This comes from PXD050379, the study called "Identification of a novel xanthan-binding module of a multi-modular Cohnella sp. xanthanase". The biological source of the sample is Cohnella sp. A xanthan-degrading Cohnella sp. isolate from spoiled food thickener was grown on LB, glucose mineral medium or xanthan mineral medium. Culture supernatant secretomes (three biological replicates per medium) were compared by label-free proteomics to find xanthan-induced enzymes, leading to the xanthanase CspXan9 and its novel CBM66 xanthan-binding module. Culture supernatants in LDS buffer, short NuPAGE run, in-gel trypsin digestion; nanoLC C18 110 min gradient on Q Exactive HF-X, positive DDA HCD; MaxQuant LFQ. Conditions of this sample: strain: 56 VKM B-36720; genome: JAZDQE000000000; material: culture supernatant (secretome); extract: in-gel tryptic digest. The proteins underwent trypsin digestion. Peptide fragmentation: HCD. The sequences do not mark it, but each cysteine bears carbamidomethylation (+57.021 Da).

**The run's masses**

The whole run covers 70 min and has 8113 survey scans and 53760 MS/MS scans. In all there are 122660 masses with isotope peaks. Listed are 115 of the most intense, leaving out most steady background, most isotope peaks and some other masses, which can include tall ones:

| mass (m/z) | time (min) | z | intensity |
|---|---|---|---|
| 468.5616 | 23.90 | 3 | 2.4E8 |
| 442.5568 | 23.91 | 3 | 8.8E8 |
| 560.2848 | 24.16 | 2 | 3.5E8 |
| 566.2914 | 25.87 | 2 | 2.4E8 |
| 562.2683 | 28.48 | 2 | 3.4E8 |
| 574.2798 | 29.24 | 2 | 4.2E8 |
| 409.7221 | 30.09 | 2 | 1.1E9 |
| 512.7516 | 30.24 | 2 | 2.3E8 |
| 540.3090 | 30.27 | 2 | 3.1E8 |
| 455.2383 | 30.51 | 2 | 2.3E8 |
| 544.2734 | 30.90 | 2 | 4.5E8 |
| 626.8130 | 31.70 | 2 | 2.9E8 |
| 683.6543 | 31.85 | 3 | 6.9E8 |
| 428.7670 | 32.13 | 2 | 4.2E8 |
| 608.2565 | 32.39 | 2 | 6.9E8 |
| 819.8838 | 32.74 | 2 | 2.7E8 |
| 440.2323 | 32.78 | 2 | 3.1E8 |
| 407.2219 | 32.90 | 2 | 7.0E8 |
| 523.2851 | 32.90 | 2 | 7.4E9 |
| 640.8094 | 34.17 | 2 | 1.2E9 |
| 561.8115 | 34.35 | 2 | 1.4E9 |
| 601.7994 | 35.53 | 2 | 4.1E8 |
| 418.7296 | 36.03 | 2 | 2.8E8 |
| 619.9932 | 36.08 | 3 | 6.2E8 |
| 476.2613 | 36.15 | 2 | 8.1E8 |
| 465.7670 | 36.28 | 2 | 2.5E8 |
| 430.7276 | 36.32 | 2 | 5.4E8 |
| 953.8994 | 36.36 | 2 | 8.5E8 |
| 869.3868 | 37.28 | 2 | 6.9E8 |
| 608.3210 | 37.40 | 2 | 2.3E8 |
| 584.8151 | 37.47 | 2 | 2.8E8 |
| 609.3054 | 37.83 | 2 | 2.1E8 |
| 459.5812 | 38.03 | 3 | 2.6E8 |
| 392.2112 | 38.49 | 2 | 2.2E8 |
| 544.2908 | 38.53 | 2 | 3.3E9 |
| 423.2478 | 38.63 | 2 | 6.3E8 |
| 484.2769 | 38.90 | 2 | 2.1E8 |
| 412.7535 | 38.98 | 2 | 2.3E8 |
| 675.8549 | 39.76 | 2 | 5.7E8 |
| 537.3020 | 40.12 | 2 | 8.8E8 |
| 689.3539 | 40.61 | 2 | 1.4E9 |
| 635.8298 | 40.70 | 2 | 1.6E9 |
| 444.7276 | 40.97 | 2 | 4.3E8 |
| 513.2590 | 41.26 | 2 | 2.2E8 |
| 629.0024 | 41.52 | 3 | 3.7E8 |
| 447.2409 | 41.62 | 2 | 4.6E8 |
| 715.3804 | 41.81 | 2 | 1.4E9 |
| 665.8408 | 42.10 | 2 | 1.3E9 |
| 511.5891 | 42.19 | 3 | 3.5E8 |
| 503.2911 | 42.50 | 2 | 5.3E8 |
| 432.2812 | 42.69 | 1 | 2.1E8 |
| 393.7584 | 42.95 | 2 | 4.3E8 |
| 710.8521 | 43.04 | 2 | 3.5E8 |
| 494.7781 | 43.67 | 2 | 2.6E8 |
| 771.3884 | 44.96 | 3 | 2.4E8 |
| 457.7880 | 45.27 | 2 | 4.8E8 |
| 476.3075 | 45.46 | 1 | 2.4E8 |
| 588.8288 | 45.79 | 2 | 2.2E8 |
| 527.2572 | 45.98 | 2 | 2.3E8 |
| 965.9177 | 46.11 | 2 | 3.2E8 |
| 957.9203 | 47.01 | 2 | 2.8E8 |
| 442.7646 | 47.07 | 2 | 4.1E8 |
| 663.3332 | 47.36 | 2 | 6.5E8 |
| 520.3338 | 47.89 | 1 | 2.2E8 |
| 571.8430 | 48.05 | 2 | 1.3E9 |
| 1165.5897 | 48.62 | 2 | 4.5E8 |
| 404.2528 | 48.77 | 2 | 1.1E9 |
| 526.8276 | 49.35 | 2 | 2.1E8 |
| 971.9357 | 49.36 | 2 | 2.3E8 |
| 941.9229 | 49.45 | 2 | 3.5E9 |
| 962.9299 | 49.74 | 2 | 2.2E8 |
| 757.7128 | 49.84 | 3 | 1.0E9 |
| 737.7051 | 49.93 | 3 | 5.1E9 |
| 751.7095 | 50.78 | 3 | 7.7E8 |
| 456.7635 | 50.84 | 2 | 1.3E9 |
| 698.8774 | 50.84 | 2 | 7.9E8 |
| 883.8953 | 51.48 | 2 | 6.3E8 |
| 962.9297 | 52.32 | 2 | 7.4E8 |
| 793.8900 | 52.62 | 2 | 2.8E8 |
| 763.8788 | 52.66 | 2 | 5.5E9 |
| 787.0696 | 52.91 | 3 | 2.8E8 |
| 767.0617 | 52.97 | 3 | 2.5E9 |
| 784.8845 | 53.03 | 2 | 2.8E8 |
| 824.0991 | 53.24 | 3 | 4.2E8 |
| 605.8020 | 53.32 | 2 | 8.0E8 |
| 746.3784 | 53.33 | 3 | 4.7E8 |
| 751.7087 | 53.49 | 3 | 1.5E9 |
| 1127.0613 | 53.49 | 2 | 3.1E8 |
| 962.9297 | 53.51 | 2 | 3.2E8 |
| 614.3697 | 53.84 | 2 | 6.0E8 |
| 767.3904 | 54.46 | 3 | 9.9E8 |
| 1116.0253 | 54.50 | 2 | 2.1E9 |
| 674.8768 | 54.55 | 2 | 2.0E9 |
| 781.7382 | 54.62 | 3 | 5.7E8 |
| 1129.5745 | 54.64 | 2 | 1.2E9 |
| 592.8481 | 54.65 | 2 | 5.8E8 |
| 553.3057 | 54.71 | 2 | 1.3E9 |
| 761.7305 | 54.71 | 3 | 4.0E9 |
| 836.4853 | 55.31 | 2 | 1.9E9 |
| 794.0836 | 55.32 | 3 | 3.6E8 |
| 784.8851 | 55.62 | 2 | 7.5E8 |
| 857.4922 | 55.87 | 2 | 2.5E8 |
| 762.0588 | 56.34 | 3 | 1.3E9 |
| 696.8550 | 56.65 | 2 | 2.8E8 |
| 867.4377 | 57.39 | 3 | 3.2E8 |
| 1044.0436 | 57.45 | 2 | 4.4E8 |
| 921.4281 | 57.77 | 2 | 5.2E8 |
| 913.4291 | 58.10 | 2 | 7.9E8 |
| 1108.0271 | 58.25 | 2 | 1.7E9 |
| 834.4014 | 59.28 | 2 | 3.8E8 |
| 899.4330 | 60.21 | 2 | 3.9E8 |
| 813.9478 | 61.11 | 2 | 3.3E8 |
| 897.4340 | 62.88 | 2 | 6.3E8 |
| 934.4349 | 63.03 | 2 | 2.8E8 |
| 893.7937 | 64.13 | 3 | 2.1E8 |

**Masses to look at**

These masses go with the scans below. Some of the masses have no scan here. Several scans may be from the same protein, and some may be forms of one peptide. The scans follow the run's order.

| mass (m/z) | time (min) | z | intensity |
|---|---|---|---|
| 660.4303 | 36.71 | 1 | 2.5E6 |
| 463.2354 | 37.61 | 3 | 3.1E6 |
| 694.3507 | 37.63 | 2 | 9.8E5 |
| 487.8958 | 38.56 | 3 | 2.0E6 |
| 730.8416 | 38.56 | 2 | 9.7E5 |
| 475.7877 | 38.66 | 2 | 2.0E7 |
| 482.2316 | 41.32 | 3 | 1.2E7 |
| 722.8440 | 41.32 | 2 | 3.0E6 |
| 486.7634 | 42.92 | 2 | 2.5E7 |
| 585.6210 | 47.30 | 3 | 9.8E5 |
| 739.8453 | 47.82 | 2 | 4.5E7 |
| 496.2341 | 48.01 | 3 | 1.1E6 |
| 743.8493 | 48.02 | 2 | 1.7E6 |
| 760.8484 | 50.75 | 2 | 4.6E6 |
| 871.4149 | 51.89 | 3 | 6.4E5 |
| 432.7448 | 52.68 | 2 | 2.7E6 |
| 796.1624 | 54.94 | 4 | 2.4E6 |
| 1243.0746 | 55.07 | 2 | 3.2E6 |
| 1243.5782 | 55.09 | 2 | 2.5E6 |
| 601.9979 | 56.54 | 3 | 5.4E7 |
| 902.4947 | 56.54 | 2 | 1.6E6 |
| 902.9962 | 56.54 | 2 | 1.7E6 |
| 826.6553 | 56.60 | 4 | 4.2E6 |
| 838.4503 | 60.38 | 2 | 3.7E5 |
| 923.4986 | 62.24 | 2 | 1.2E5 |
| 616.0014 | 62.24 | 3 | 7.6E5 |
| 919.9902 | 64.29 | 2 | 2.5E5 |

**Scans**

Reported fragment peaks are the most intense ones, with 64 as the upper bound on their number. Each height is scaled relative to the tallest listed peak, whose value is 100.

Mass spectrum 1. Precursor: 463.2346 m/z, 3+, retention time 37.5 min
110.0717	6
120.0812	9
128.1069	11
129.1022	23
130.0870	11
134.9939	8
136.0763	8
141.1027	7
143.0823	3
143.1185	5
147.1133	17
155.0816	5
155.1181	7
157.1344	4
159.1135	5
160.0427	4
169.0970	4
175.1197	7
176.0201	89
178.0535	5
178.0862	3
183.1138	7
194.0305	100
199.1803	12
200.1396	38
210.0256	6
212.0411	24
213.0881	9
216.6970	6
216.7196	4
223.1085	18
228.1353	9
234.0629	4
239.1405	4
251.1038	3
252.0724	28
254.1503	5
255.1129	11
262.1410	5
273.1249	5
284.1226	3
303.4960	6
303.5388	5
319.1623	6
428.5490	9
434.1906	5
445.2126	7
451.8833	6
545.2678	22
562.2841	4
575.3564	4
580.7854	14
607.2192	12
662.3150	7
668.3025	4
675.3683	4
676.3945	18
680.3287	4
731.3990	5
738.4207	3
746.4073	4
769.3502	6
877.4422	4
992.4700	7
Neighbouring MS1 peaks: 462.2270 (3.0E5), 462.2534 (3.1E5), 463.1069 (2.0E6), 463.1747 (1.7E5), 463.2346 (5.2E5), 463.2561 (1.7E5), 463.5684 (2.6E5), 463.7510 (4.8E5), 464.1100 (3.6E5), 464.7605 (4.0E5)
Interpreted peaks:
147.1133,y1 +K
262.1410,y2 +D
319.1623,y3 +G
434.1906,y4 +D
562.2841,y5 +K
675.3683,y6 +L
746.4073,y7 +A
877.4422,y8 +M
992.4700,y9 +D
545.2678,y10(2+) +P
580.7854,y11(2+) +A
228.1353,b2 +NI
129.1022,y1-H2O
130.0870,y1-NH3
200.1396,a2
284.1226,internal-APD
Putative IDs:
  NIAPDMALKDGDK (secure)
Protein: ABC transporter substrate-binding protein (KB449_10490, A0ABT6TEX3, Cohnella hashimotonis)

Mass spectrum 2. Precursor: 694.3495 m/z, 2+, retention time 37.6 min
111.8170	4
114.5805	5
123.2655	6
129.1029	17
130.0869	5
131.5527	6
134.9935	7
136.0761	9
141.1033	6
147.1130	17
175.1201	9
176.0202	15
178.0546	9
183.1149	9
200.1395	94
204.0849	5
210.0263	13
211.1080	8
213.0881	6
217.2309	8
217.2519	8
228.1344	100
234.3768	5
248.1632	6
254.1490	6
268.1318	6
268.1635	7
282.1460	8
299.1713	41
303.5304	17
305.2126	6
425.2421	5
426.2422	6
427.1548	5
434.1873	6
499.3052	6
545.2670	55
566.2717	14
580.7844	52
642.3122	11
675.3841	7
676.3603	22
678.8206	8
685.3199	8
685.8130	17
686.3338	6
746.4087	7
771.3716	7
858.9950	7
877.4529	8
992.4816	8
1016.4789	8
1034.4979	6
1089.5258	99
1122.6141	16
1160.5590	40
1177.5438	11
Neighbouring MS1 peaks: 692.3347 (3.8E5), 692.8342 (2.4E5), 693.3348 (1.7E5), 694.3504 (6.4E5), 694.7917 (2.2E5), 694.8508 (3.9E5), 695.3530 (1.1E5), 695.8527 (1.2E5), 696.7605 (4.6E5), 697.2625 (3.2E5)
Same neutral mass as scan 1, in a different charge state and at about the same time. The peaks in common include that scan's b2, y1, y4, y7, y8, y9, y10(2+) and y11(2+).
Interpreted peaks:
147.1130,y1 +K
434.1873,y4 +DGD
746.4087,y7 +ALK
877.4529,y8 +M
992.4816,y9 +D
1089.5258,y10 +P
545.2670,y10(2+)
1160.5590,y11 +A
580.7844,y11(2+)
228.1344,b2 +NI
299.1713,b3 +A
129.1029,y1-H2O
130.0869,y1-NH3
211.1080,b2-NH3
282.1460,b3-NH3
200.1395,a2
213.0881,internal-PD
Putative IDs:
  NIAPDMALKDGDK (secure)
Protein: ABC transporter substrate-binding protein (KB449_10490, A0ABT6TEX3, Cohnella hashimotonis)

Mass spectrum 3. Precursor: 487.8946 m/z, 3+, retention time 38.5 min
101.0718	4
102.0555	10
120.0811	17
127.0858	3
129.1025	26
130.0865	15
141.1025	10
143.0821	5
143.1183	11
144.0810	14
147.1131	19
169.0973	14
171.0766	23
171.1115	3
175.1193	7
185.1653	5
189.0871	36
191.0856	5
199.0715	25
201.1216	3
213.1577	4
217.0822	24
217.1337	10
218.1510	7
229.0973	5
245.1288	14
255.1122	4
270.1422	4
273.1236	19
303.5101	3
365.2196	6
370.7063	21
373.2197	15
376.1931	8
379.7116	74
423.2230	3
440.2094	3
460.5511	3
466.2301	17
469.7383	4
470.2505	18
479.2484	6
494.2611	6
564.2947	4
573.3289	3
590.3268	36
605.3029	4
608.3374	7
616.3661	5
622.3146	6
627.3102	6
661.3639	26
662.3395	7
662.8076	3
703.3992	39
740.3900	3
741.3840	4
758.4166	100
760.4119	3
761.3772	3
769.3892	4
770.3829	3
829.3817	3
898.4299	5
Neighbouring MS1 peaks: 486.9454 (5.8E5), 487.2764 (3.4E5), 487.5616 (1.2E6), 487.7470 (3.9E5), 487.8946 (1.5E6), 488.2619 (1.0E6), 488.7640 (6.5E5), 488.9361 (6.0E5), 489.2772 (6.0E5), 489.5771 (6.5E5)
Interpreted peaks:
147.1131,y1 +K
218.1510,y2 +A
365.2196,y3 +F
494.2611,y4 +E
622.3146,y5 +Q
769.3892,y6 +F
898.4299,y7 +E
564.2947,y9(2+) +TK
129.1025,y1-H2O
130.0865,y1-NH3
201.1216,y2-NH3
605.3029,y5-NH3
376.1931,y6-H2O(2+)
273.1236,b5-H2O(2+)
191.0856,a2
466.2301,parent-CH4SO(3+)
101.0718,imm Q
102.0555,imm E
120.0811,imm F
Putative IDs:
  M[Oxidation]ADTKEFQEFAK as its M+1 isotope (secure)
Protein: ABC transporter substrate-binding protein (KB449_10490, A0ABT6TEX3, Cohnella hashimotonis)

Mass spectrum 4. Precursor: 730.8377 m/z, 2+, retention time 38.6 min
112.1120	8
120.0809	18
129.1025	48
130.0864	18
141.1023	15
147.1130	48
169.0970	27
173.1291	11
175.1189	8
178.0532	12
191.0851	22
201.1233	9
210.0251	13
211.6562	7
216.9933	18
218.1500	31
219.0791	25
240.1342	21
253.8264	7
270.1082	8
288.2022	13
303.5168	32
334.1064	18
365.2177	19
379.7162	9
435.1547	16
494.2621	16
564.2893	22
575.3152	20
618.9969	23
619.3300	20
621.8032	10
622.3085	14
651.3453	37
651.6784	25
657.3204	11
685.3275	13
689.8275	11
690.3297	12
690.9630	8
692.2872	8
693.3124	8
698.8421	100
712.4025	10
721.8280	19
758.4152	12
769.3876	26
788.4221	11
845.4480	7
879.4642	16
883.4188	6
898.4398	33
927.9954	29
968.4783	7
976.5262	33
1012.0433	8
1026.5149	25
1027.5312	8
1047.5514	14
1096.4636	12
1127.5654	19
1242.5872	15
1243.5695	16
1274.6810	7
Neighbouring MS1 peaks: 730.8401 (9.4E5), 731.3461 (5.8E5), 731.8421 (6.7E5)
Interpreted peaks:
147.1130,y1 +K
218.1500,y2 +A
365.2177,y3 +F
494.2621,y4 +E
622.3085,y5 +Q
769.3876,y6 +F
898.4398,y7 +E
1026.5149,y8 +K
1127.5654,y9 +T
564.2893,y9(2+)
1242.5872,y10 +D
621.8032,y10(2+)
657.3204,y11(2+) +A
219.0791,b2 +M[Oxidation]A
334.1064,b3 +D
435.1547,b4 +T
692.2872,b6 +KE
1096.4636,b9 +FQE
129.1025,y1-H2O
130.0864,y1-NH3
201.1233,y2-NH3
270.1082,b3-CH4SO
191.0851,a2
698.8421,parent-CH4SO(2+)
721.8280,parent-H2O(2+)
120.0809,imm F
Putative IDs:
  M[Oxidation]ADTKEFQEFAK (secure)
Protein: ABC transporter substrate-binding protein (KB449_10490, A0ABT6TEX3, Cohnella hashimotonis)

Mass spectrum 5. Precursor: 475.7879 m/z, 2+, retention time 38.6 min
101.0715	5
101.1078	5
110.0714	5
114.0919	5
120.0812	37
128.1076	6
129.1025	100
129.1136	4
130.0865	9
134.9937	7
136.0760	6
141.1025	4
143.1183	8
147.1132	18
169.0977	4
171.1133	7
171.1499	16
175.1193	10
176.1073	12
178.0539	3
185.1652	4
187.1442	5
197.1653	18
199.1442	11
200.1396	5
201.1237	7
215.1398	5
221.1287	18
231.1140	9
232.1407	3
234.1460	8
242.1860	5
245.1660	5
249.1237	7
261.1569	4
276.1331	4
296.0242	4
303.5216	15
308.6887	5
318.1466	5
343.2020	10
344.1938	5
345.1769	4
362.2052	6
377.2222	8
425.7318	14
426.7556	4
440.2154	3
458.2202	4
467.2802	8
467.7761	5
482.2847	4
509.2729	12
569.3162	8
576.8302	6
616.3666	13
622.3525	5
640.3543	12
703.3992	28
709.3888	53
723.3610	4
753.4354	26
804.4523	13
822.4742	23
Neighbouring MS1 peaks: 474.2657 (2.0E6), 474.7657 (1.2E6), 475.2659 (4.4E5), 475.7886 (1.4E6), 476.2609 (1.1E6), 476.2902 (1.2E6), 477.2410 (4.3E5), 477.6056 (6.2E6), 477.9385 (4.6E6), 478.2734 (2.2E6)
Interpreted peaks:
147.1132,y1 +K
234.1460,y2 +S
362.2052,y3 +Q
509.2729,y4 +F
622.3525,y5 +L
709.3888,y6 +S
822.4742,y7 +I
242.1860,b2 +KI
804.4523,b7
129.1025,y1-H2O
130.0865,y1-NH3
344.1938,y3-H2O
345.1769,y3-NH3
101.1078,a1
467.2802,parent-NH3(2+)
101.0715,imm Q
120.0812,imm F
Putative IDs:
  KISLFQSK (secure)
Protein: ABC transporter substrate-binding protein (KB449_10490, A0ABT6TEX3, Cohnella hashimotonis)

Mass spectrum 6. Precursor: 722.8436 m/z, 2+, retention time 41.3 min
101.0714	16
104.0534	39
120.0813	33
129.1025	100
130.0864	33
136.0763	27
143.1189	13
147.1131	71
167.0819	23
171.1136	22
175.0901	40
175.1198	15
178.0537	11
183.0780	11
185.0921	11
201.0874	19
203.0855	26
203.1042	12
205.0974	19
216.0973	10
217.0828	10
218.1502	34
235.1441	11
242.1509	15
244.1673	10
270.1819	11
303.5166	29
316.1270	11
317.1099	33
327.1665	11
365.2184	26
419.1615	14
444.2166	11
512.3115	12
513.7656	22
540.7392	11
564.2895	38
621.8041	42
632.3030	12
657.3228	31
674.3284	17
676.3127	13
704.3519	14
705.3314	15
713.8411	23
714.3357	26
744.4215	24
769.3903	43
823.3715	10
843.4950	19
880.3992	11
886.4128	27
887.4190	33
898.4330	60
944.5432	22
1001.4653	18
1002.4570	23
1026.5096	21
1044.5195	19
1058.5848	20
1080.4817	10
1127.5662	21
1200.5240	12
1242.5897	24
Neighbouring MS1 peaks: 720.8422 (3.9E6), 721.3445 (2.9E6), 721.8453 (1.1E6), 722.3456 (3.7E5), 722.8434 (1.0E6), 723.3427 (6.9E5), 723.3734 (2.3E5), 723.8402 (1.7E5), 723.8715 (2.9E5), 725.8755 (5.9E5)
Relative to scan 4, the neutral mass is about 15.99 Da lighter. The peaks in common include scan 4's y3, y6, y7, y9, y9(2+), y10, y10(2+) and y11(2+). Moved by the same mass: scan 4's b2 to 203.0855, b4 to 419.1615, b9 to 1080.4817.
Interpreted peaks:
147.1131,y1 +K
218.1502,y2 +A
365.2184,y3 +F
769.3903,y6 +FQE
898.4330,y7 +E
513.7656,y8(2+) +K
1127.5662,y9 +T
564.2895,y9(2+)
1242.5897,y10 +D
621.8041,y10(2+)
657.3228,y11(2+) +A
203.0855,b2 +MA
419.1615,b4 +DT
823.3715,b7 +KEF
1080.4817,b9 +QE
540.7392,b9(2+)
129.1025,y1-H2O
130.0864,y1-NH3
175.0901,a2
713.8411,parent-H2O(2+)
714.3357,parent-NH3(2+)
217.0828,internal-DT
101.0714,imm Q
104.0534,imm M
120.0813,imm F
Putative IDs:
  MADTKEFQEFAK (secure)
Protein: ABC transporter substrate-binding protein (KB449_10490, A0ABT6TEX3, Cohnella hashimotonis)

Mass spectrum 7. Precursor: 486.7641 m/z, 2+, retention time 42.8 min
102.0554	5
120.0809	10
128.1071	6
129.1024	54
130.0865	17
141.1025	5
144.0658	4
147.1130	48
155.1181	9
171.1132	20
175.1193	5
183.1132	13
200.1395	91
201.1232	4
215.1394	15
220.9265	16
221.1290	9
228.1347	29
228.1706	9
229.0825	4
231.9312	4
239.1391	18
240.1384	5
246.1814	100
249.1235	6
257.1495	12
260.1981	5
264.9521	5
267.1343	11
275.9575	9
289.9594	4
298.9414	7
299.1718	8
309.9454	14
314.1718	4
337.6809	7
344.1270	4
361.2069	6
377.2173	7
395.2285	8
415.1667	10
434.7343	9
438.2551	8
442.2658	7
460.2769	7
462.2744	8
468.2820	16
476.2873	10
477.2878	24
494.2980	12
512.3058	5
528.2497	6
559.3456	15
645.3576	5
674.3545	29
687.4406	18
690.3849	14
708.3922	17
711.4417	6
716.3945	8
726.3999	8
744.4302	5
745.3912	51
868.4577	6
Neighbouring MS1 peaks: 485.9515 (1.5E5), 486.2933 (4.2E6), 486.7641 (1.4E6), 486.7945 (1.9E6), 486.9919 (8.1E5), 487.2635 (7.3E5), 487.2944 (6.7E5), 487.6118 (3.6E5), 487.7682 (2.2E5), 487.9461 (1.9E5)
Compared with scan 1, the neutral mass is about 415.17 Da lighter. Recurring here: scan 1's b2 and y1. Moved by the same mass, divided by the ion's charge: that scan's y6 to 260.1981 (y2 here), y8 to 462.2744 (y4 here), y10(2+) to 337.6809 (y6(2+) here).
Interpreted peaks:
147.1130,y1 +K
260.1981,y2 +L
462.2744,y4 +MA
674.3545,y6 +PD
337.6809,y6(2+)
745.3912,y7 +A
228.1347,b2 +NI
299.1718,b3 +A
129.1024,y1-H2O
130.0865,y1-NH3
200.1395,a2
344.1270,internal-PDM
415.1667,internal-APDM
528.2497,internal-PDMAL
Putative IDs:
  NIAPDMALK (secure)
Protein: ABC transporter substrate-binding protein (KB449_10490, A0ABT6TEX3, Cohnella hashimotonis)

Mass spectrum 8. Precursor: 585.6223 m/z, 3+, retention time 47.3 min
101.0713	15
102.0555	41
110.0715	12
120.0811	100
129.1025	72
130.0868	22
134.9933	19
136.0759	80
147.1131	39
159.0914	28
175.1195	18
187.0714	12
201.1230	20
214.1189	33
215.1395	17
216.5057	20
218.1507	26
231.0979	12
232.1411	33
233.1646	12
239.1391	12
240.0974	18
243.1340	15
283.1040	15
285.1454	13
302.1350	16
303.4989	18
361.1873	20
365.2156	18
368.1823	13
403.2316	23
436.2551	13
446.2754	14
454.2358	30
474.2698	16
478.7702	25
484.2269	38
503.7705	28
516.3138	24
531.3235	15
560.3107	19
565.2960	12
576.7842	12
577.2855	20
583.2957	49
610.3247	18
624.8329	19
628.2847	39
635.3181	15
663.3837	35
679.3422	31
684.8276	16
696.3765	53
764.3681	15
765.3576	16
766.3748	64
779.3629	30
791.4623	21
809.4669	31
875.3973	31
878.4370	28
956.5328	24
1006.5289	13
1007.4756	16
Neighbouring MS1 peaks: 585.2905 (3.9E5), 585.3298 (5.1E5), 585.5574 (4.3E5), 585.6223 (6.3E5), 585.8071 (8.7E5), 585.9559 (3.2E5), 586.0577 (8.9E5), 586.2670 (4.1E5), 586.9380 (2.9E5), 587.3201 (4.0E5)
Interpreted peaks:
147.1131,y1 +K
218.1507,y2 +A
365.2156,y3 +F
436.2551,y4 +A
565.2960,y5 +E
679.3422,y6 +N
766.3748,y7 +S
875.3973,b7
129.1025,y1-H2O
130.0868,y1-NH3
201.1230,y2-NH3
102.0555,imm E
120.0811,imm F
136.0759,imm Y
Putative IDs:
  FKSYYADLSNEAFAK as its M+1 isotope (secure)
Protein: ABC transporter substrate-binding protein (KB449_10490, A0ABT6TEX3, Cohnella hashimotonis)

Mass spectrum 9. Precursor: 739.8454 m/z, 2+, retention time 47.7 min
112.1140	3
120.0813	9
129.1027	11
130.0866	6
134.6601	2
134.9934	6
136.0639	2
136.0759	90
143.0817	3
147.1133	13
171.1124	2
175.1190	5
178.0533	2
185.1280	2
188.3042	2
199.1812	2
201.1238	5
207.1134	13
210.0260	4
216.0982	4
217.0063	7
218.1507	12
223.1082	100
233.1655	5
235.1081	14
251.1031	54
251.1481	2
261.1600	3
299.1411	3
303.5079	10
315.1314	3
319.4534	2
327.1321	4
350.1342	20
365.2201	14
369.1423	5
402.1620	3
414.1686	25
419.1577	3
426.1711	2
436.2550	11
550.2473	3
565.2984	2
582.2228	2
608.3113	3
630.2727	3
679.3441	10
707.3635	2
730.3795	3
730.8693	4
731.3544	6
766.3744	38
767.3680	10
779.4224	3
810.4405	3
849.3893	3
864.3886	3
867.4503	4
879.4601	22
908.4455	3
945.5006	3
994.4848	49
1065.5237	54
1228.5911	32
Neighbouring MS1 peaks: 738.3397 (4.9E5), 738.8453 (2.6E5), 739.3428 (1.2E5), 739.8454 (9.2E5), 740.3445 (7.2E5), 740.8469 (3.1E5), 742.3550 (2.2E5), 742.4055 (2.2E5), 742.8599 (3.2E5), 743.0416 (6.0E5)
Interpreted peaks:
147.1133,y1 +K
218.1507,y2 +A
365.2201,y3 +F
436.2550,y4 +A
565.2984,y5 +E
679.3441,y6 +N
766.3744,y7 +S
879.4601,y8 +L
994.4848,y9 +D
1065.5237,y10 +A
1228.5911,y11 +Y
251.1031,b2 +SY
414.1686,b3 +Y
129.1027,y1-H2O
130.0866,y1-NH3
201.1238,y2-NH3
582.2228,b5-H2O
223.1082,a2
207.1134,internal-YA-CO
235.1081,internal-YA
299.1411,internal-YY-CO
315.1314,internal-NEA
327.1321,internal-YY
350.1342,internal-YAD
402.1620,internal-SNEA
120.0813,imm F
136.0759,imm Y
Putative IDs:
  SYYADLSNEAFAK (secure)
Protein: ABC transporter substrate-binding protein (KB449_10490, A0ABT6TEX3, Cohnella hashimotonis)

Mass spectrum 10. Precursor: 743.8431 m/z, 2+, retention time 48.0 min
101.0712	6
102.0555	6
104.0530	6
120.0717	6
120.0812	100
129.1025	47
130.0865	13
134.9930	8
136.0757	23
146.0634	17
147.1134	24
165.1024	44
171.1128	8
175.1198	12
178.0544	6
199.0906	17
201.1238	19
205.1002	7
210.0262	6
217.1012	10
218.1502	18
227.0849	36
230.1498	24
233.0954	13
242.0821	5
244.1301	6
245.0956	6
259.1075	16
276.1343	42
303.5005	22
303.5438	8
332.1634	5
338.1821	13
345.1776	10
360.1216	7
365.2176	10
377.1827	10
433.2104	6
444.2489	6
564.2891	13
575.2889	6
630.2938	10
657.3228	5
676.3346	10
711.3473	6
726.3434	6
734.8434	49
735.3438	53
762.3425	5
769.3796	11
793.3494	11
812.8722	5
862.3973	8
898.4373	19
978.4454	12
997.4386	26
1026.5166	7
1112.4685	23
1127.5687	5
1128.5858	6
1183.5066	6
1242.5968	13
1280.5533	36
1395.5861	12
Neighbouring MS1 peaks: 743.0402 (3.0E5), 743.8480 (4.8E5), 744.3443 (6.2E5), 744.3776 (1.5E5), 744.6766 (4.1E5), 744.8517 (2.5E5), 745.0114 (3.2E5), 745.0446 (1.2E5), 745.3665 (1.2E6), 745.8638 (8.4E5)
Compared with scan 4, this peptide measures about 26.01 Da heavier. Shared peaks include that scan's y3, y6, y7, y8, y9, y9(2+), y10 and y11(2+). Shifted by that mass: scan 4's b2 to 245.0956, b3 to 360.1216.
Interpreted peaks:
147.1134,y1 +K
218.1502,y2 +A
365.2176,y3 +F
769.3796,y6 +FQE
898.4373,y7 +E
1026.5166,y8 +K
1127.5687,y9 +T
564.2891,y9(2+)
1242.5968,y10 +D
657.3228,y11(2+) +A
245.0956,b2 +[Delta:H(2)C(2)]-M[Oxidation]A
360.1216,b3 +D
129.1025,y1-H2O
130.0865,y1-NH3
201.1238,y2-NH3
227.0849,b2-H2O
146.0634,a1
217.1012,a2
734.8434,parent-H2O(2+)
735.3438,parent-NH3(2+)
230.1498,internal-TK
276.1343,internal-FQ
345.1776,internal-DTK
101.0712,imm Q
102.0555,imm E
104.0530,imm M
120.0812,imm F
Putative IDs:
  [Delta:H(2)C(2)]-M[Oxidation]ADTKEFQEFAK (probable)
Protein: ABC transporter substrate-binding protein (KB449_10490, A0ABT6TEX3, Cohnella hashimotonis)

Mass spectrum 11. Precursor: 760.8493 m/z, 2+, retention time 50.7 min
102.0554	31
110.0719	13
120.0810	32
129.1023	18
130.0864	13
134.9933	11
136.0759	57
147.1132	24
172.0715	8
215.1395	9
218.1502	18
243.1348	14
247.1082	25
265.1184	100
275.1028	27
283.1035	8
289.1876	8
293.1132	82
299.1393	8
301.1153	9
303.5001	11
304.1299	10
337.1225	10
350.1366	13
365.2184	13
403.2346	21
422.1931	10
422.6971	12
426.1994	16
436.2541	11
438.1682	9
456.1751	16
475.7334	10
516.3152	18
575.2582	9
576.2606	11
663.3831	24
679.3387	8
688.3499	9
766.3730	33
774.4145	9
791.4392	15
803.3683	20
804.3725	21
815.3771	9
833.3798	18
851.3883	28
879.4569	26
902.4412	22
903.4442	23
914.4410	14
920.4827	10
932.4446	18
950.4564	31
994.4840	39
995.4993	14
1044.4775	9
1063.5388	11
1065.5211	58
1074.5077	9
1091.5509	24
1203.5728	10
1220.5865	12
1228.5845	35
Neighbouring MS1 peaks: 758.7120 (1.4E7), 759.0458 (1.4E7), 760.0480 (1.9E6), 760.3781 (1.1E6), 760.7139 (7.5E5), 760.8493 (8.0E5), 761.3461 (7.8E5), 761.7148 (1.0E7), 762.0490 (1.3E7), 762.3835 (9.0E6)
Against scan 9, the neutral mass is about 42.01 Da heavier. The peaks in common include scan 9's y3, y4, y6, y7, y8, y9, y10 and y11. Shifted by that mass: that scan's b2 to 293.1132, b3 to 456.1751.
Interpreted peaks:
147.1132,y1 +K
218.1502,y2 +A
365.2184,y3 +F
436.2541,y4 +A
679.3387,y6 +NE
766.3730,y7 +S
879.4569,y8 +L
994.4840,y9 +D
1065.5211,y10 +A
1228.5845,y11 +Y
293.1132,b2 +[Acetyl]-SY
456.1751,b3 +Y
129.1023,y1-H2O
130.0864,y1-NH3
275.1028,b2-H2O
438.1682,b3-H2O
102.0554,a1
265.1184,a2
350.1366,internal-YAD
120.0810,imm F
136.0759,imm Y
Putative IDs:
  [Acetyl]-SYYADLSNEAFAK (favoured)
Protein: ABC transporter substrate-binding protein (KB449_10490, A0ABT6TEX3, Cohnella hashimotonis), if the peptide is right

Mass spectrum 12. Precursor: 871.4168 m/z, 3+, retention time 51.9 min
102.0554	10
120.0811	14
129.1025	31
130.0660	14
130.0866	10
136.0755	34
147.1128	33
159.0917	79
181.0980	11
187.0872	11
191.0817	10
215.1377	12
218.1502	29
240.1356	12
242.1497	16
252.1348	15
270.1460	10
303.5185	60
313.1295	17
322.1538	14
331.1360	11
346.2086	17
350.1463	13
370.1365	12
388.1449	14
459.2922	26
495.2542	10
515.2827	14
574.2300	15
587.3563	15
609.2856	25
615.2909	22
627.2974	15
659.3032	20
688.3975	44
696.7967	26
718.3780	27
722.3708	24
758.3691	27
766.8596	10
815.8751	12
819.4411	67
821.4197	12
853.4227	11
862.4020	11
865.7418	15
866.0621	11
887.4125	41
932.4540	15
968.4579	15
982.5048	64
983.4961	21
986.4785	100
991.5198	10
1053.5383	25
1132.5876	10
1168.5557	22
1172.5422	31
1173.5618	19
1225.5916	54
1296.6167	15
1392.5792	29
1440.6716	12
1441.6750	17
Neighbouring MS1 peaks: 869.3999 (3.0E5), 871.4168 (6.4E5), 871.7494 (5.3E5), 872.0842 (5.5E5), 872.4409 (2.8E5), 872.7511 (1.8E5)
Interpreted peaks:
147.1128,y1 +K
218.1502,y2 +A
346.2086,y3 +Q
459.2922,y4 +L
587.3563,y5 +Q
688.3975,y6 +T
819.4411,y7 +M
982.5048,y8 +Y
1053.5383,y9 +A
1168.5557,y10 +D
1225.5916,y11 +G
1296.6167,y12 +A
1440.6716,y14 +GS
659.3032,b6
758.3691,b7 +V
887.4125,b8 +E
986.4785,b9 +V
1172.5422,b10 +W
615.2909,b11(2+) +G
815.8751,b16(2+)
129.1025,y1-H2O
130.0866,y1-NH3
240.1356,b2-H2O
968.4579,b9-H2O
865.7418,parent-NH3(3+)
242.1497,internal-QL
102.0554,imm E
136.0755,imm Y
159.0917,imm W
1441.6750,y14 13C
Putative IDs:
  KETGNEVEVWGSAGDAYMTQLQAK (secure)
Protein: ABC transporter substrate-binding protein (KB449_10490, A0ABT6TEX3, Cohnella hashimotonis)

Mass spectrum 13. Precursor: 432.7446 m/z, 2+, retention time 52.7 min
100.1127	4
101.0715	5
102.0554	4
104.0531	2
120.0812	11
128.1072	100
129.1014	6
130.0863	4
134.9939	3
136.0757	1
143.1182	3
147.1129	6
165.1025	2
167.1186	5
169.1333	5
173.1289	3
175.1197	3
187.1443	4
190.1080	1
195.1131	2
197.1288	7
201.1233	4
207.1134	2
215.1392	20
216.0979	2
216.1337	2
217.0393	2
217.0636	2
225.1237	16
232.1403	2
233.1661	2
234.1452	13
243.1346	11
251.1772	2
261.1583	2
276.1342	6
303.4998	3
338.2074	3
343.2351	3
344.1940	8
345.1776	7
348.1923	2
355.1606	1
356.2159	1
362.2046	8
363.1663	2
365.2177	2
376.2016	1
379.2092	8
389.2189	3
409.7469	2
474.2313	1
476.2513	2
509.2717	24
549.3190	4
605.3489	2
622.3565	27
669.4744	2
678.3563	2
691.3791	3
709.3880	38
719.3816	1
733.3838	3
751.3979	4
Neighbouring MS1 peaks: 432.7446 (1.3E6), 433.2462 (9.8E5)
Against scan 5, this peptide measures about 86.09 Da lighter. Shared peaks include scan 5's y1, y2, y3, y4, y5 and y6.
Interpreted peaks:
147.1129,y1 +K
234.1452,y2 +S
362.2046,y3 +Q
509.2717,y4 +F
622.3565,y5 +L
709.3880,y6 +S
243.1346,b2 +[Acetyl]-IS
356.2159,b3 +L
129.1014,y1-H2O
130.0863,y1-NH3
216.1337,y2-H2O
344.1940,y3-H2O
345.1776,y3-NH3
691.3791,y6-H2O
225.1237,b2-H2O
338.2074,b3-H2O
128.1072,a1
215.1392,a2
173.1289,internal-SL-CO
201.1233,internal-SL
216.0979,internal-QS
233.1661,internal-LF-CO
261.1583,internal-LF
276.1342,internal-FQ
348.1923,internal-SLF
363.1663,internal-FQS
389.2189,internal-LFQ
476.2513,internal-SLFQ
101.0715,imm Q
120.0812,imm F
Putative IDs:
  [Acetyl]-ISLFQSK (probable)
Protein: ABC transporter substrate-binding protein (KB449_10490, A0ABT6TEX3, Cohnella hashimotonis)

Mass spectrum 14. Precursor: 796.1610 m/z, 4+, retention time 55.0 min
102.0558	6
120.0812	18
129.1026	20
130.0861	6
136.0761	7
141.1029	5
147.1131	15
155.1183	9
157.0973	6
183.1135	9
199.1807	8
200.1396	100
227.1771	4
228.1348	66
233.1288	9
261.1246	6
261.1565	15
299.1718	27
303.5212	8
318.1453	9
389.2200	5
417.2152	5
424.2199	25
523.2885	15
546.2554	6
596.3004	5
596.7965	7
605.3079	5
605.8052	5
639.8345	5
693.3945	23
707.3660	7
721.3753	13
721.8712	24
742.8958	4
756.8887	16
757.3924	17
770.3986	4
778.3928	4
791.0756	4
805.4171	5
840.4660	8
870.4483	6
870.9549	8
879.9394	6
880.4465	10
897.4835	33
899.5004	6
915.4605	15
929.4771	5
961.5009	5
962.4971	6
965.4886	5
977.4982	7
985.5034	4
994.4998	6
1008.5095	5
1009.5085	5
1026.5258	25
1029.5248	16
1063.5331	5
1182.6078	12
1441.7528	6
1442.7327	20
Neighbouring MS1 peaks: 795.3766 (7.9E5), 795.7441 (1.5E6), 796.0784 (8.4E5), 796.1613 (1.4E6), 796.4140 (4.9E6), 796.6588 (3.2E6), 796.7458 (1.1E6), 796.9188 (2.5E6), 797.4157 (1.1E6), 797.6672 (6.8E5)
Interpreted peaks:
147.1131,y1 +K
261.1565,y2 +N
424.2199,y3 +Y
523.2885,y4 +V
693.3945,y6 +GL
840.4660,y7 +F
897.4835,y8 +G
1026.5258,y9 +E
1182.6078,y11 +GV
1442.7327,y13 +PY
721.8712,y13(2+)
228.1348,b2 +NI
299.1718,b3 +A
129.1026,y1-H2O
130.0861,y1-NH3
1008.5095,y9-H2O
1009.5085,y9-NH3
200.1396,a2
157.0973,internal-VG
233.1288,internal-PY-CO
261.1246,internal-PY
318.1453,internal-PYG
417.2152,internal-GVPY
546.2554,internal-PYGVE
102.0558,imm E
120.0812,imm F
136.0761,imm Y
Putative IDs:
  NIAPDMALKDGDKIVGVPYGVEGFGLVYNK as its M+2 isotope (probable)
Protein: ABC transporter substrate-binding protein (KB449_10490, A0ABT6TEX3, Cohnella hashimotonis)

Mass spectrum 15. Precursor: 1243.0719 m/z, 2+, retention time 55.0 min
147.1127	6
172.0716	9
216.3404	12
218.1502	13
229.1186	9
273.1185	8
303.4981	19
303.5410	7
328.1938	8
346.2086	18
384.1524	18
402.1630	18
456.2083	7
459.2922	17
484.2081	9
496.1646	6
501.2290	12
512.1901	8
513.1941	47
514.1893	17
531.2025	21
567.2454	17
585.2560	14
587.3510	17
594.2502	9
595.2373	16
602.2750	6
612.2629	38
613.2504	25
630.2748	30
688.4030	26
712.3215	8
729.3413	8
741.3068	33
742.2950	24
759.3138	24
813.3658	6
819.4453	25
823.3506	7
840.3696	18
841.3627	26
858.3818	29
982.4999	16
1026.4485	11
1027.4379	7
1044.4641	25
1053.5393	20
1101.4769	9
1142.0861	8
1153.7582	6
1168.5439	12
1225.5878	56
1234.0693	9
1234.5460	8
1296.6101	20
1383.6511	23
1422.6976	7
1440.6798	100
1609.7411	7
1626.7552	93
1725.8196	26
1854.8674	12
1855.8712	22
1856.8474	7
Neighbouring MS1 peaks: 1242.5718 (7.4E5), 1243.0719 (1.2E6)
Interpreted peaks:
147.1127,y1 +K
218.1502,y2 +A
346.2086,y3 +Q
459.2922,y4 +L
587.3510,y5 +Q
688.4030,y6 +T
819.4453,y7 +M
982.4999,y8 +Y
1053.5393,y9 +A
1225.5878,y11 +GD
1296.6101,y12 +A
1383.6511,y13 +S
1440.6798,y14 +G
1626.7552,y15 +W
1725.8196,y16 +V
1854.8674,y17 +E
402.1630,b4
531.2025,b5 +E
630.2748,b6 +V
759.3138,b7 +E
858.3818,b8 +V
1044.4641,b9 +W
1101.4769,b10 +G
712.3215,y14-NH3(2+)
1609.7411,y15-NH3
384.1524,b4-H2O
513.1941,b5-H2O
612.2629,b6-H2O
613.2504,b6-NH3
741.3068,b7-H2O
742.2950,b7-NH3
840.3696,b8-H2O
841.3627,b8-NH3
1026.4485,b9-H2O
1027.4379,b9-NH3
602.2750,a6
1234.0693,parent-NH3(2+)
172.0716,internal-GN
229.1186,internal-EV
273.1185,internal-TGN
1855.8712,y17 13C
Putative IDs:
  ETGNEVEVWGSAGDAYMTQLQAK as its M+1 isotope (secure)
Protein: ABC transporter substrate-binding protein (KB449_10490, A0ABT6TEX3, Cohnella hashimotonis)

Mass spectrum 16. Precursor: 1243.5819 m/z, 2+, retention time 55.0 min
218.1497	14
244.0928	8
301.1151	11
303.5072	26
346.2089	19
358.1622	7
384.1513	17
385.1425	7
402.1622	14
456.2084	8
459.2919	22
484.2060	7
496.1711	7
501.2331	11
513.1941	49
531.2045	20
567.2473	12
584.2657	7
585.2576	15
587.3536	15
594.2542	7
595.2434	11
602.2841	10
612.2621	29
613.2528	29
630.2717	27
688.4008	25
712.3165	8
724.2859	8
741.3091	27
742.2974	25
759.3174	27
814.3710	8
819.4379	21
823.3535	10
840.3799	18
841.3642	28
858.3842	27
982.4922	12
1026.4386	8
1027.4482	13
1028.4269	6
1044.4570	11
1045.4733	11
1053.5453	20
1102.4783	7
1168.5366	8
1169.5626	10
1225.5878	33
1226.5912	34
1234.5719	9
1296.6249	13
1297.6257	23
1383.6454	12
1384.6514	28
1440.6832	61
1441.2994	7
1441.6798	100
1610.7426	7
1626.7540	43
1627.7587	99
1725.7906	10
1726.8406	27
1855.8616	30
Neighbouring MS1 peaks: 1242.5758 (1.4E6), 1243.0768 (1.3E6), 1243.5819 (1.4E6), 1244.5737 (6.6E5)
Interpreted peaks:
218.1497,y2 +AK
346.2089,y3 +Q
459.2919,y4 +L
587.3536,y5 +Q
688.4008,y6 +T
819.4379,y7 +M
982.4922,y8 +Y
1053.5453,y9 +A
1225.5878,y11 +GD
1296.6249,y12 +A
1383.6454,y13 +S
1440.6832,y14 +G
1626.7540,y15 +W
402.1622,b4
531.2045,b5 +E
630.2717,b6 +V
759.3174,b7 +E
858.3842,b8 +V
1044.4570,b9 +W
384.1513,b4-H2O
513.1941,b5-H2O
612.2621,b6-H2O
613.2528,b6-NH3
741.3091,b7-H2O
742.2974,b7-NH3
840.3799,b8-H2O
841.3642,b8-NH3
244.0928,internal-NE
301.1151,internal-GNE
358.1622,internal-EVE
1226.5912,y11 13C
1297.6257,y12 13C
1384.6514,y13 13C
1441.6798,y14 13C
1627.7587,y15 13C
Putative IDs:
  ETGNEVEVWGSAGDAYMTQLQAK as its M+2 isotope (secure)
Protein: ABC transporter substrate-binding protein (KB449_10490, A0ABT6TEX3, Cohnella hashimotonis)

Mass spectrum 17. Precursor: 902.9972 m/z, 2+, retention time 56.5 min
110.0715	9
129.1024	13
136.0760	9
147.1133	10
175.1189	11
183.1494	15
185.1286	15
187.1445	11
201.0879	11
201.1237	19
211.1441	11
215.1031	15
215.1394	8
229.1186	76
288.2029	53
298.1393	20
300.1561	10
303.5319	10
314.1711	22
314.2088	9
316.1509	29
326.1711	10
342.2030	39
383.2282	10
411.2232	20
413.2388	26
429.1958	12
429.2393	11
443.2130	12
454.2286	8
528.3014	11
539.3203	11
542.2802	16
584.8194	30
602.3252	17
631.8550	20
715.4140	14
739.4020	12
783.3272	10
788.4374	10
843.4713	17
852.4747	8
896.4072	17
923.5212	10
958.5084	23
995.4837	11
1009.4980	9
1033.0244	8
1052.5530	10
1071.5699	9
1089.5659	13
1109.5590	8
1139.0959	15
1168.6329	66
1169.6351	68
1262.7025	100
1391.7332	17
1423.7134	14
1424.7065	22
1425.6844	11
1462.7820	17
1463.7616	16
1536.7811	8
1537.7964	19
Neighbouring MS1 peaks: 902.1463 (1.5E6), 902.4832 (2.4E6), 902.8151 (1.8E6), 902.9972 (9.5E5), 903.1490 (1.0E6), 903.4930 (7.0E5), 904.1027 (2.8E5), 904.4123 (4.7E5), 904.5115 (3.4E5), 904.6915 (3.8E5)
Interpreted peaks:
147.1133,y1 +K
539.3203,y4 +TYK
739.4020,y6 +AE
923.5212,y8 +AL
1262.7025,y11 +PLE
631.8550,y11(2+)
1391.7332,y12 +E
1462.7820,y13 +A
788.4374,y14(2+) +I
229.1186,b2 +VE
342.2030,b3 +I
413.2388,b4 +A
542.2802,b5 +E
129.1024,y1-H2O
201.1237,a2
314.2088,a3
298.1393,internal-AEP
314.1711,internal-EIA
411.2232,internal-IAEP
443.2130,internal-EIAE
136.0760,imm Y
Putative IDs:
  VEIAEPLEALAETYKK as its M+1 isotope (secure)
Protein: ABC transporter substrate-binding protein (KB449_10490, A0ABT6TEX3, Cohnella hashimotonis)

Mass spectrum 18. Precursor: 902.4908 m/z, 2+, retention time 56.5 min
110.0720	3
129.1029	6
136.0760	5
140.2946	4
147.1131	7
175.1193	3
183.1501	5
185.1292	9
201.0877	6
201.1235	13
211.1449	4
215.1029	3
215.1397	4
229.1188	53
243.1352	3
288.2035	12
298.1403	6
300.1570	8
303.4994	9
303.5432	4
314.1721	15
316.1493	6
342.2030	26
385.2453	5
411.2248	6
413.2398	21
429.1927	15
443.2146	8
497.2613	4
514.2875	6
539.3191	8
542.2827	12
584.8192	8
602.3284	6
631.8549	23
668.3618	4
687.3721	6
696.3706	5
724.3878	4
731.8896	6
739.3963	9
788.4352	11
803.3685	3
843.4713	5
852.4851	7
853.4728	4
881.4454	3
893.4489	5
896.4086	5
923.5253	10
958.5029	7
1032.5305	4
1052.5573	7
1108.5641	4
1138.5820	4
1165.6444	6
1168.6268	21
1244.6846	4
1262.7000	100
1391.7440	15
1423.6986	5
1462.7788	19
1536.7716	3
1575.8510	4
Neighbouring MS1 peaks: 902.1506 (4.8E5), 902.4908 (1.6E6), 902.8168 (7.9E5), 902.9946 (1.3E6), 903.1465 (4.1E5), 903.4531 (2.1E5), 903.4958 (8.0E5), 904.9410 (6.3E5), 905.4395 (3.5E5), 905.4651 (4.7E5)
Interpreted peaks:
147.1131,y1 +K
539.3191,y4 +TYK
668.3618,y5 +E
739.3963,y6 +A
852.4851,y7 +L
923.5253,y8 +A
1052.5573,y9 +E
1165.6444,y10 +L
1262.7000,y11 +P
631.8549,y11(2+)
1391.7440,y12 +E
696.3706,y12(2+)
1462.7788,y13 +A
731.8896,y13(2+)
1575.8510,y14 +I
788.4352,y14(2+)
229.1188,b2 +VE
342.2030,b3 +I
413.2398,b4 +A
542.2827,b5 +E
129.1029,y1-H2O
1244.6846,y11-H2O
687.3721,y12-H2O(2+)
201.1235,a2
385.2453,a4
514.2875,a5
183.1501,internal-PL-CO
185.1292,internal-IA
201.0877,internal-AE
211.1449,internal-PL
215.1397,internal-EI-CO
243.1352,internal-EI
298.1403,internal-AEP
314.1721,internal-EIA
411.2248,internal-IAEP
443.2146,internal-EIAE
136.0760,imm Y
Putative IDs:
  VEIAEPLEALAETYKK (secure)
Protein: ABC transporter substrate-binding protein (KB449_10490, A0ABT6TEX3, Cohnella hashimotonis)

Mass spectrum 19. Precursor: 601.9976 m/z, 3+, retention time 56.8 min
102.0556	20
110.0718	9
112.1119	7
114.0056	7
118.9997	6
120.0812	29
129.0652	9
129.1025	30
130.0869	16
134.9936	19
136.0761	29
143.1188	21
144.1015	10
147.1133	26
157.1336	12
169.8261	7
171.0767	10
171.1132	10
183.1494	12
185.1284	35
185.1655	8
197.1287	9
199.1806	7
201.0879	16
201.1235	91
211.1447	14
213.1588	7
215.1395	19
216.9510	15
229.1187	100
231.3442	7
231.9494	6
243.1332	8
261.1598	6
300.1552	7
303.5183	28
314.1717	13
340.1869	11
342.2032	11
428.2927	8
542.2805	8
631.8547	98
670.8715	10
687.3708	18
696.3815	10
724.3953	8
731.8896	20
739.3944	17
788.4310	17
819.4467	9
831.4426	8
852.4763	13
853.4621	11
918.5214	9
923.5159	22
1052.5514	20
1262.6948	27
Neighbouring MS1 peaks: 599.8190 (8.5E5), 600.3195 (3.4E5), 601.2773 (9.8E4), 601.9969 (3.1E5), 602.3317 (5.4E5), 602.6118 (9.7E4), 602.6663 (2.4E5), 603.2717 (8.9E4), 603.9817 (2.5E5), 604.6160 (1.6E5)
Same neutral mass as scan 18, at another charge and at about the same time. Shared peaks include that scan's y7, y8, y9, y11, y11(2+), y12(2+), y13(2+) and y14(2+).
Interpreted peaks:
147.1133,y1 +K
739.3944,y6
852.4763,y7 +L
923.5159,y8 +A
1052.5514,y9 +E
1262.6948,y11 +PL
631.8547,y11(2+)
696.3815,y12(2+) +E
731.8896,y13(2+) +A
788.4310,y14(2+) +I
229.1187,b2 +VE
342.2032,b3 +I
542.2805,b5 +AE
129.1025,y1-H2O
130.0869,y1-NH3
261.1598,y4-H2O(2+)
687.3708,y12-H2O(2+)
201.1235,a2
157.1336,internal-IA-CO
183.1494,internal-PL-CO
185.1284,internal-IA
201.0879,internal-AE
211.1447,internal-PL
215.1395,internal-EI-CO
243.1332,internal-EI
314.1717,internal-EIA
340.1869,internal-EPL
102.0556,imm E
136.0761,imm Y
Putative IDs:
  VEIAEPLEALAETYKK (secure)
Protein: ABC transporter substrate-binding protein (KB449_10490, A0ABT6TEX3, Cohnella hashimotonis)

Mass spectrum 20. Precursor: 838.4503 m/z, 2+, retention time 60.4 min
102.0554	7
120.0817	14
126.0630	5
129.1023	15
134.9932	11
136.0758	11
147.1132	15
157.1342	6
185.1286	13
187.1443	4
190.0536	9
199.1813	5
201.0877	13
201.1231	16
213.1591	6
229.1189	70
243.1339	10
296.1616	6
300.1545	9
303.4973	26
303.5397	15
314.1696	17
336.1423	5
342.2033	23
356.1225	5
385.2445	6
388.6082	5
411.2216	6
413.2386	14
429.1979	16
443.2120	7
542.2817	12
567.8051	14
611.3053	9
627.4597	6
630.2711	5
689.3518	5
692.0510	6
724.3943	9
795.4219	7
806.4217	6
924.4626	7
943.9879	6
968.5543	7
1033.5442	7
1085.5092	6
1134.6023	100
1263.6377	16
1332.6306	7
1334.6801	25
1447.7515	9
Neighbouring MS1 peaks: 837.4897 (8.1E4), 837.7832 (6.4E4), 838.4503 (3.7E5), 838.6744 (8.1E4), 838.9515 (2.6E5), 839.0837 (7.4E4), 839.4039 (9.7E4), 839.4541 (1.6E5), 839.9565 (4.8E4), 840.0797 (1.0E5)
Against scan 18, the neutral mass is about 128.08 Da lighter. Recurring here: scan 18's b2, b3, b4, b5 and y1. Shifted by that mass, divided by the ion's charge: that scan's y6 to 611.3053 (y5 here), y7 to 724.3943 (y6 here), y9 to 924.4626 (y8 here), y11 to 1134.6023 (y10 here), y11(2+) to 567.8051 (y10(2+) here).
Interpreted peaks:
147.1132,y1 +K
411.2216,y3 +TY
611.3053,y5 +AE
724.3943,y6 +L
795.4219,y7 +A
924.4626,y8 +E
1134.6023,y10 +PL
567.8051,y10(2+)
1263.6377,y11 +E
1334.6801,y12 +A
1447.7515,y13 +I
229.1189,b2 +VE
342.2033,b3 +I
413.2386,b4 +A
542.2817,b5 +E
129.1023,y1-H2O
201.1231,a2
385.2445,a4
157.1342,internal-IA-CO
185.1286,internal-IA
201.0877,internal-AE
243.1339,internal-EI
296.1616,internal-EIA-H2O
314.1696,internal-EIA
443.2120,internal-EIAE
102.0554,imm E
136.0758,imm Y
Putative IDs:
  VEIAEPLEALAETYK (probable)
Protein: ABC transporter substrate-binding protein (KB449_10490, A0ABT6TEX3, Cohnella hashimotonis)

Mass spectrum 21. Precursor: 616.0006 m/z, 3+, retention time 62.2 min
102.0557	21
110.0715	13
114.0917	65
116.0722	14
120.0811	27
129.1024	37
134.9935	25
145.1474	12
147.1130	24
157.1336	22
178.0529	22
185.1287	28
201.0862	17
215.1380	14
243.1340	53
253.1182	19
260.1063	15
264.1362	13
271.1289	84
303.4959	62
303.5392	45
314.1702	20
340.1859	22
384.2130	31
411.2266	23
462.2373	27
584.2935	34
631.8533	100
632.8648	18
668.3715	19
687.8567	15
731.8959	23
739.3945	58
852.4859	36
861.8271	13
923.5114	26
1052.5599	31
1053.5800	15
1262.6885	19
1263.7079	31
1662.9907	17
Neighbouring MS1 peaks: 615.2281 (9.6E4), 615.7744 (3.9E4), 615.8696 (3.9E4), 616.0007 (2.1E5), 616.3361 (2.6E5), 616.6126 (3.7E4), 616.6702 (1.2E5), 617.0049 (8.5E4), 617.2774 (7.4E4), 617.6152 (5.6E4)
Compared with scan 19, this peptide measures about 42.01 Da heavier. Shared peaks include that scan's y1, y6, y7, y8, y9, y11, y11(2+) and y13(2+). Moved by the same mass: that scan's b2 to 271.1289, b3 to 384.2130, b5 to 584.2935.
Interpreted peaks:
147.1130,y1 +K
668.3715,y5
739.3945,y6 +A
852.4859,y7 +L
923.5114,y8 +A
1052.5599,y9 +E
1262.6885,y11 +PL
631.8533,y11(2+)
731.8959,y13(2+) +AE
271.1289,b2 +[Acetyl]-VE
384.2130,b3 +I
584.2935,b5 +AE
129.1024,y1-H2O
687.8567,y12-NH3(2+)
253.1182,b2-H2O
114.0917,a1
243.1340,a2
157.1336,internal-IA-CO
185.1287,internal-IA
201.0862,internal-AE
314.1702,internal-EIA
340.1859,internal-EPL
411.2266,internal-IAEP
102.0557,imm E
Putative IDs:
  [Acetyl]-VEIAEPLEALAETYKK (favoured)
Protein: ABC transporter substrate-binding protein (KB449_10490, A0ABT6TEX3, Cohnella hashimotonis), if the peptide is right

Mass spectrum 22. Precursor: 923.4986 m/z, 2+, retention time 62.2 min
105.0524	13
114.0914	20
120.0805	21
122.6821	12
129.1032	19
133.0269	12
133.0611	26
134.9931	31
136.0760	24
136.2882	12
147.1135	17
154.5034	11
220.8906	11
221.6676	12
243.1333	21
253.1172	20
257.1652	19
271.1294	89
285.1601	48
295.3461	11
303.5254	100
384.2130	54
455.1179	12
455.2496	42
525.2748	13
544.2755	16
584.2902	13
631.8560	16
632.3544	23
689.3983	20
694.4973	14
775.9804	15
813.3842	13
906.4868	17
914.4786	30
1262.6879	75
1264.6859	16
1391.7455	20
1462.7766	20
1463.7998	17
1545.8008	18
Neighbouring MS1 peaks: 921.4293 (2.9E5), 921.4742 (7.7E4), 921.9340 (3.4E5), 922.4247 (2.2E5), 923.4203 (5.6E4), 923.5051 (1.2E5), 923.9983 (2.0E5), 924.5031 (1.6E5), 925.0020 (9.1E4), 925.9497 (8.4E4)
Interpreted peaks:
147.1135,y1 +K
1262.6879,y11
631.8560,y11(2+)
1391.7455,y12 +E
1462.7766,y13 +A
271.1294,b2 +[Acetyl]-VE
384.2130,b3 +I
455.2496,b4 +A
584.2902,b5 +E
129.1032,y1-H2O
906.4868,y8-NH3
253.1172,b2-H2O
114.0914,a1
243.1333,a2
914.4786,parent-H2O(2+)
136.0760,imm Y
632.3544,y11(2+) 13C
Putative IDs:
  [Acetyl]-VEIAEPLEALAETYKK (uncertain)
Protein: ABC transporter substrate-binding protein (KB449_10490, A0ABT6TEX3, Cohnella hashimotonis), if the peptide is right

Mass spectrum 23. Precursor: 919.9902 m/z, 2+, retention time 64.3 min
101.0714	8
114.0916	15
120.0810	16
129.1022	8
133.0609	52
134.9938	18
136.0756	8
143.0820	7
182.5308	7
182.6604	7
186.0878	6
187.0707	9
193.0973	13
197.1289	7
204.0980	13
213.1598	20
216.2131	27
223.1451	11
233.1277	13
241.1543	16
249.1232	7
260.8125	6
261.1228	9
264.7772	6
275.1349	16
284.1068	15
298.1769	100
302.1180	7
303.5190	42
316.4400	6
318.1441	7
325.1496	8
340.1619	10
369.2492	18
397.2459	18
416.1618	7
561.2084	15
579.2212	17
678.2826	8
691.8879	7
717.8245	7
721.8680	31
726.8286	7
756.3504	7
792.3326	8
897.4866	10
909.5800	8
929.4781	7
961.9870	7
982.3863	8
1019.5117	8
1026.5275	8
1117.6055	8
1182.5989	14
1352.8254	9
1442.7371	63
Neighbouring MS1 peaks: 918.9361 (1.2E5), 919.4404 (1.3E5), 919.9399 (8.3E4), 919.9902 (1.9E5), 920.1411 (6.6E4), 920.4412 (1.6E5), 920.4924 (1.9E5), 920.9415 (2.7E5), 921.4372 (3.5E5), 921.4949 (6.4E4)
Interpreted peaks:
897.4866,y8
1026.5275,y9 +E
1442.7371,y13
721.8680,y13(2+)
241.1543,b2 +[Formyl]-IV
298.1769,b3 +G
397.2459,b4 +V
129.1022,y1-H2O
223.1451,b2-H2O
114.0916,a1
213.1598,a2
369.2492,a4
187.0707,internal-EG
197.1289,internal-VP
233.1277,internal-PY-CO
261.1228,internal-PY
318.1441,internal-PYG
120.0810,imm F
136.0756,imm Y
Putative IDs:
  [Formyl]-IVGVPYGVEGFGLVYNK (outside chance)
Protein: ABC transporter substrate-binding protein (KB449_10490, A0ABT6TEX3, Cohnella hashimotonis), if the peptide is right

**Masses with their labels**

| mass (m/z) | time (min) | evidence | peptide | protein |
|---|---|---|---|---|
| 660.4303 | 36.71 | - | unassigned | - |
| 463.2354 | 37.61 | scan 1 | NIAPDMALKDGDK | ABC transporter substrate-binding protein (A0ABT6TEX3) |
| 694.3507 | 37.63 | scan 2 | NIAPDMALKDGDK | ABC transporter substrate-binding protein (A0ABT6TEX3) |
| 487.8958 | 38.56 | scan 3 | M[Oxidation]ADTKEFQEFAK as its M+1 isotope | ABC transporter substrate-binding protein (A0ABT6TEX3) |
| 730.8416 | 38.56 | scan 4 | M[Oxidation]ADTKEFQEFAK | ABC transporter substrate-binding protein (A0ABT6TEX3) |
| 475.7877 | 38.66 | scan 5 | KISLFQSK | ABC transporter substrate-binding protein (A0ABT6TEX3) |
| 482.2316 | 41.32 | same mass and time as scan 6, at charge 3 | MADTKEFQEFAK | ABC transporter substrate-binding protein (A0ABT6TEX3) |
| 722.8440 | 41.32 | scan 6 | MADTKEFQEFAK | ABC transporter substrate-binding protein (A0ABT6TEX3) |
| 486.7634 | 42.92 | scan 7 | NIAPDMALK | ABC transporter substrate-binding protein (A0ABT6TEX3) |
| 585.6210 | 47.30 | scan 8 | FKSYYADLSNEAFAK as its M+1 isotope | ABC transporter substrate-binding protein (A0ABT6TEX3) |
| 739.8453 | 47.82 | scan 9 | SYYADLSNEAFAK | ABC transporter substrate-binding protein (A0ABT6TEX3) |
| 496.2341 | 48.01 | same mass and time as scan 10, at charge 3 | [Delta:H(2)C(2)]-M[Oxidation]ADTKEFQEFAK | ABC transporter substrate-binding protein (A0ABT6TEX3) |
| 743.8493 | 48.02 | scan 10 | [Delta:H(2)C(2)]-M[Oxidation]ADTKEFQEFAK | ABC transporter substrate-binding protein (A0ABT6TEX3) |
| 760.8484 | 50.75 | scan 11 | [Acetyl]-SYYADLSNEAFAK (uncertain) | ABC transporter substrate-binding protein (A0ABT6TEX3), if the peptide is right |
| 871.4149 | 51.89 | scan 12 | KETGNEVEVWGSAGDAYMTQLQAK | ABC transporter substrate-binding protein (A0ABT6TEX3) |
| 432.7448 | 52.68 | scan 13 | [Acetyl]-ISLFQSK | ABC transporter substrate-binding protein (A0ABT6TEX3) |
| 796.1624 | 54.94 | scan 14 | NIAPDMALKDGDKIVGVPYGVEGFGLVYNK as its M+2 isotope | ABC transporter substrate-binding protein (A0ABT6TEX3) |
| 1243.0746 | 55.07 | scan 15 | ETGNEVEVWGSAGDAYMTQLQAK as its M+1 isotope | ABC transporter substrate-binding protein (A0ABT6TEX3) |
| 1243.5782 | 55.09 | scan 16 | ETGNEVEVWGSAGDAYMTQLQAK as its M+2 isotope | ABC transporter substrate-binding protein (A0ABT6TEX3) |
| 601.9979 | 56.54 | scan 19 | VEIAEPLEALAETYKK | ABC transporter substrate-binding protein (A0ABT6TEX3) |
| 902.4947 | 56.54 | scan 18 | VEIAEPLEALAETYKK | ABC transporter substrate-binding protein (A0ABT6TEX3) |
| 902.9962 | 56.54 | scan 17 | VEIAEPLEALAETYKK as its M+1 isotope | ABC transporter substrate-binding protein (A0ABT6TEX3) |
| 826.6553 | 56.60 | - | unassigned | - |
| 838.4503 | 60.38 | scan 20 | VEIAEPLEALAETYK | ABC transporter substrate-binding protein (A0ABT6TEX3) |
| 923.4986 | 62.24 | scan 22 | [Acetyl]-VEIAEPLEALAETYKK (only a guess) | ABC transporter substrate-binding protein (A0ABT6TEX3), if the peptide is right |
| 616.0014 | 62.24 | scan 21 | [Acetyl]-VEIAEPLEALAETYKK (uncertain) | ABC transporter substrate-binding protein (A0ABT6TEX3), if the peptide is right |
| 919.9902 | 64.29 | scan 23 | [Formyl]-IVGVPYGVEGFGLVYNK (only a guess) | ABC transporter substrate-binding protein (A0ABT6TEX3), if the peptide is right |

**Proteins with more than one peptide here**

- Scans 1, 2, 3, 4, 5, 6, 7, 8, 9, 10, 12, 13, 14, 15, 16, 17, 18, 19 and 20: 12 peptides of ABC transporter substrate-binding protein (KB449_10490, A0ABT6TEX3, Cohnella hashimotonis). These scans cover residues 40-86, 107-151 and 218-229 of its 415 residues. Scans 11, 21, 22 and 23 may belong here too.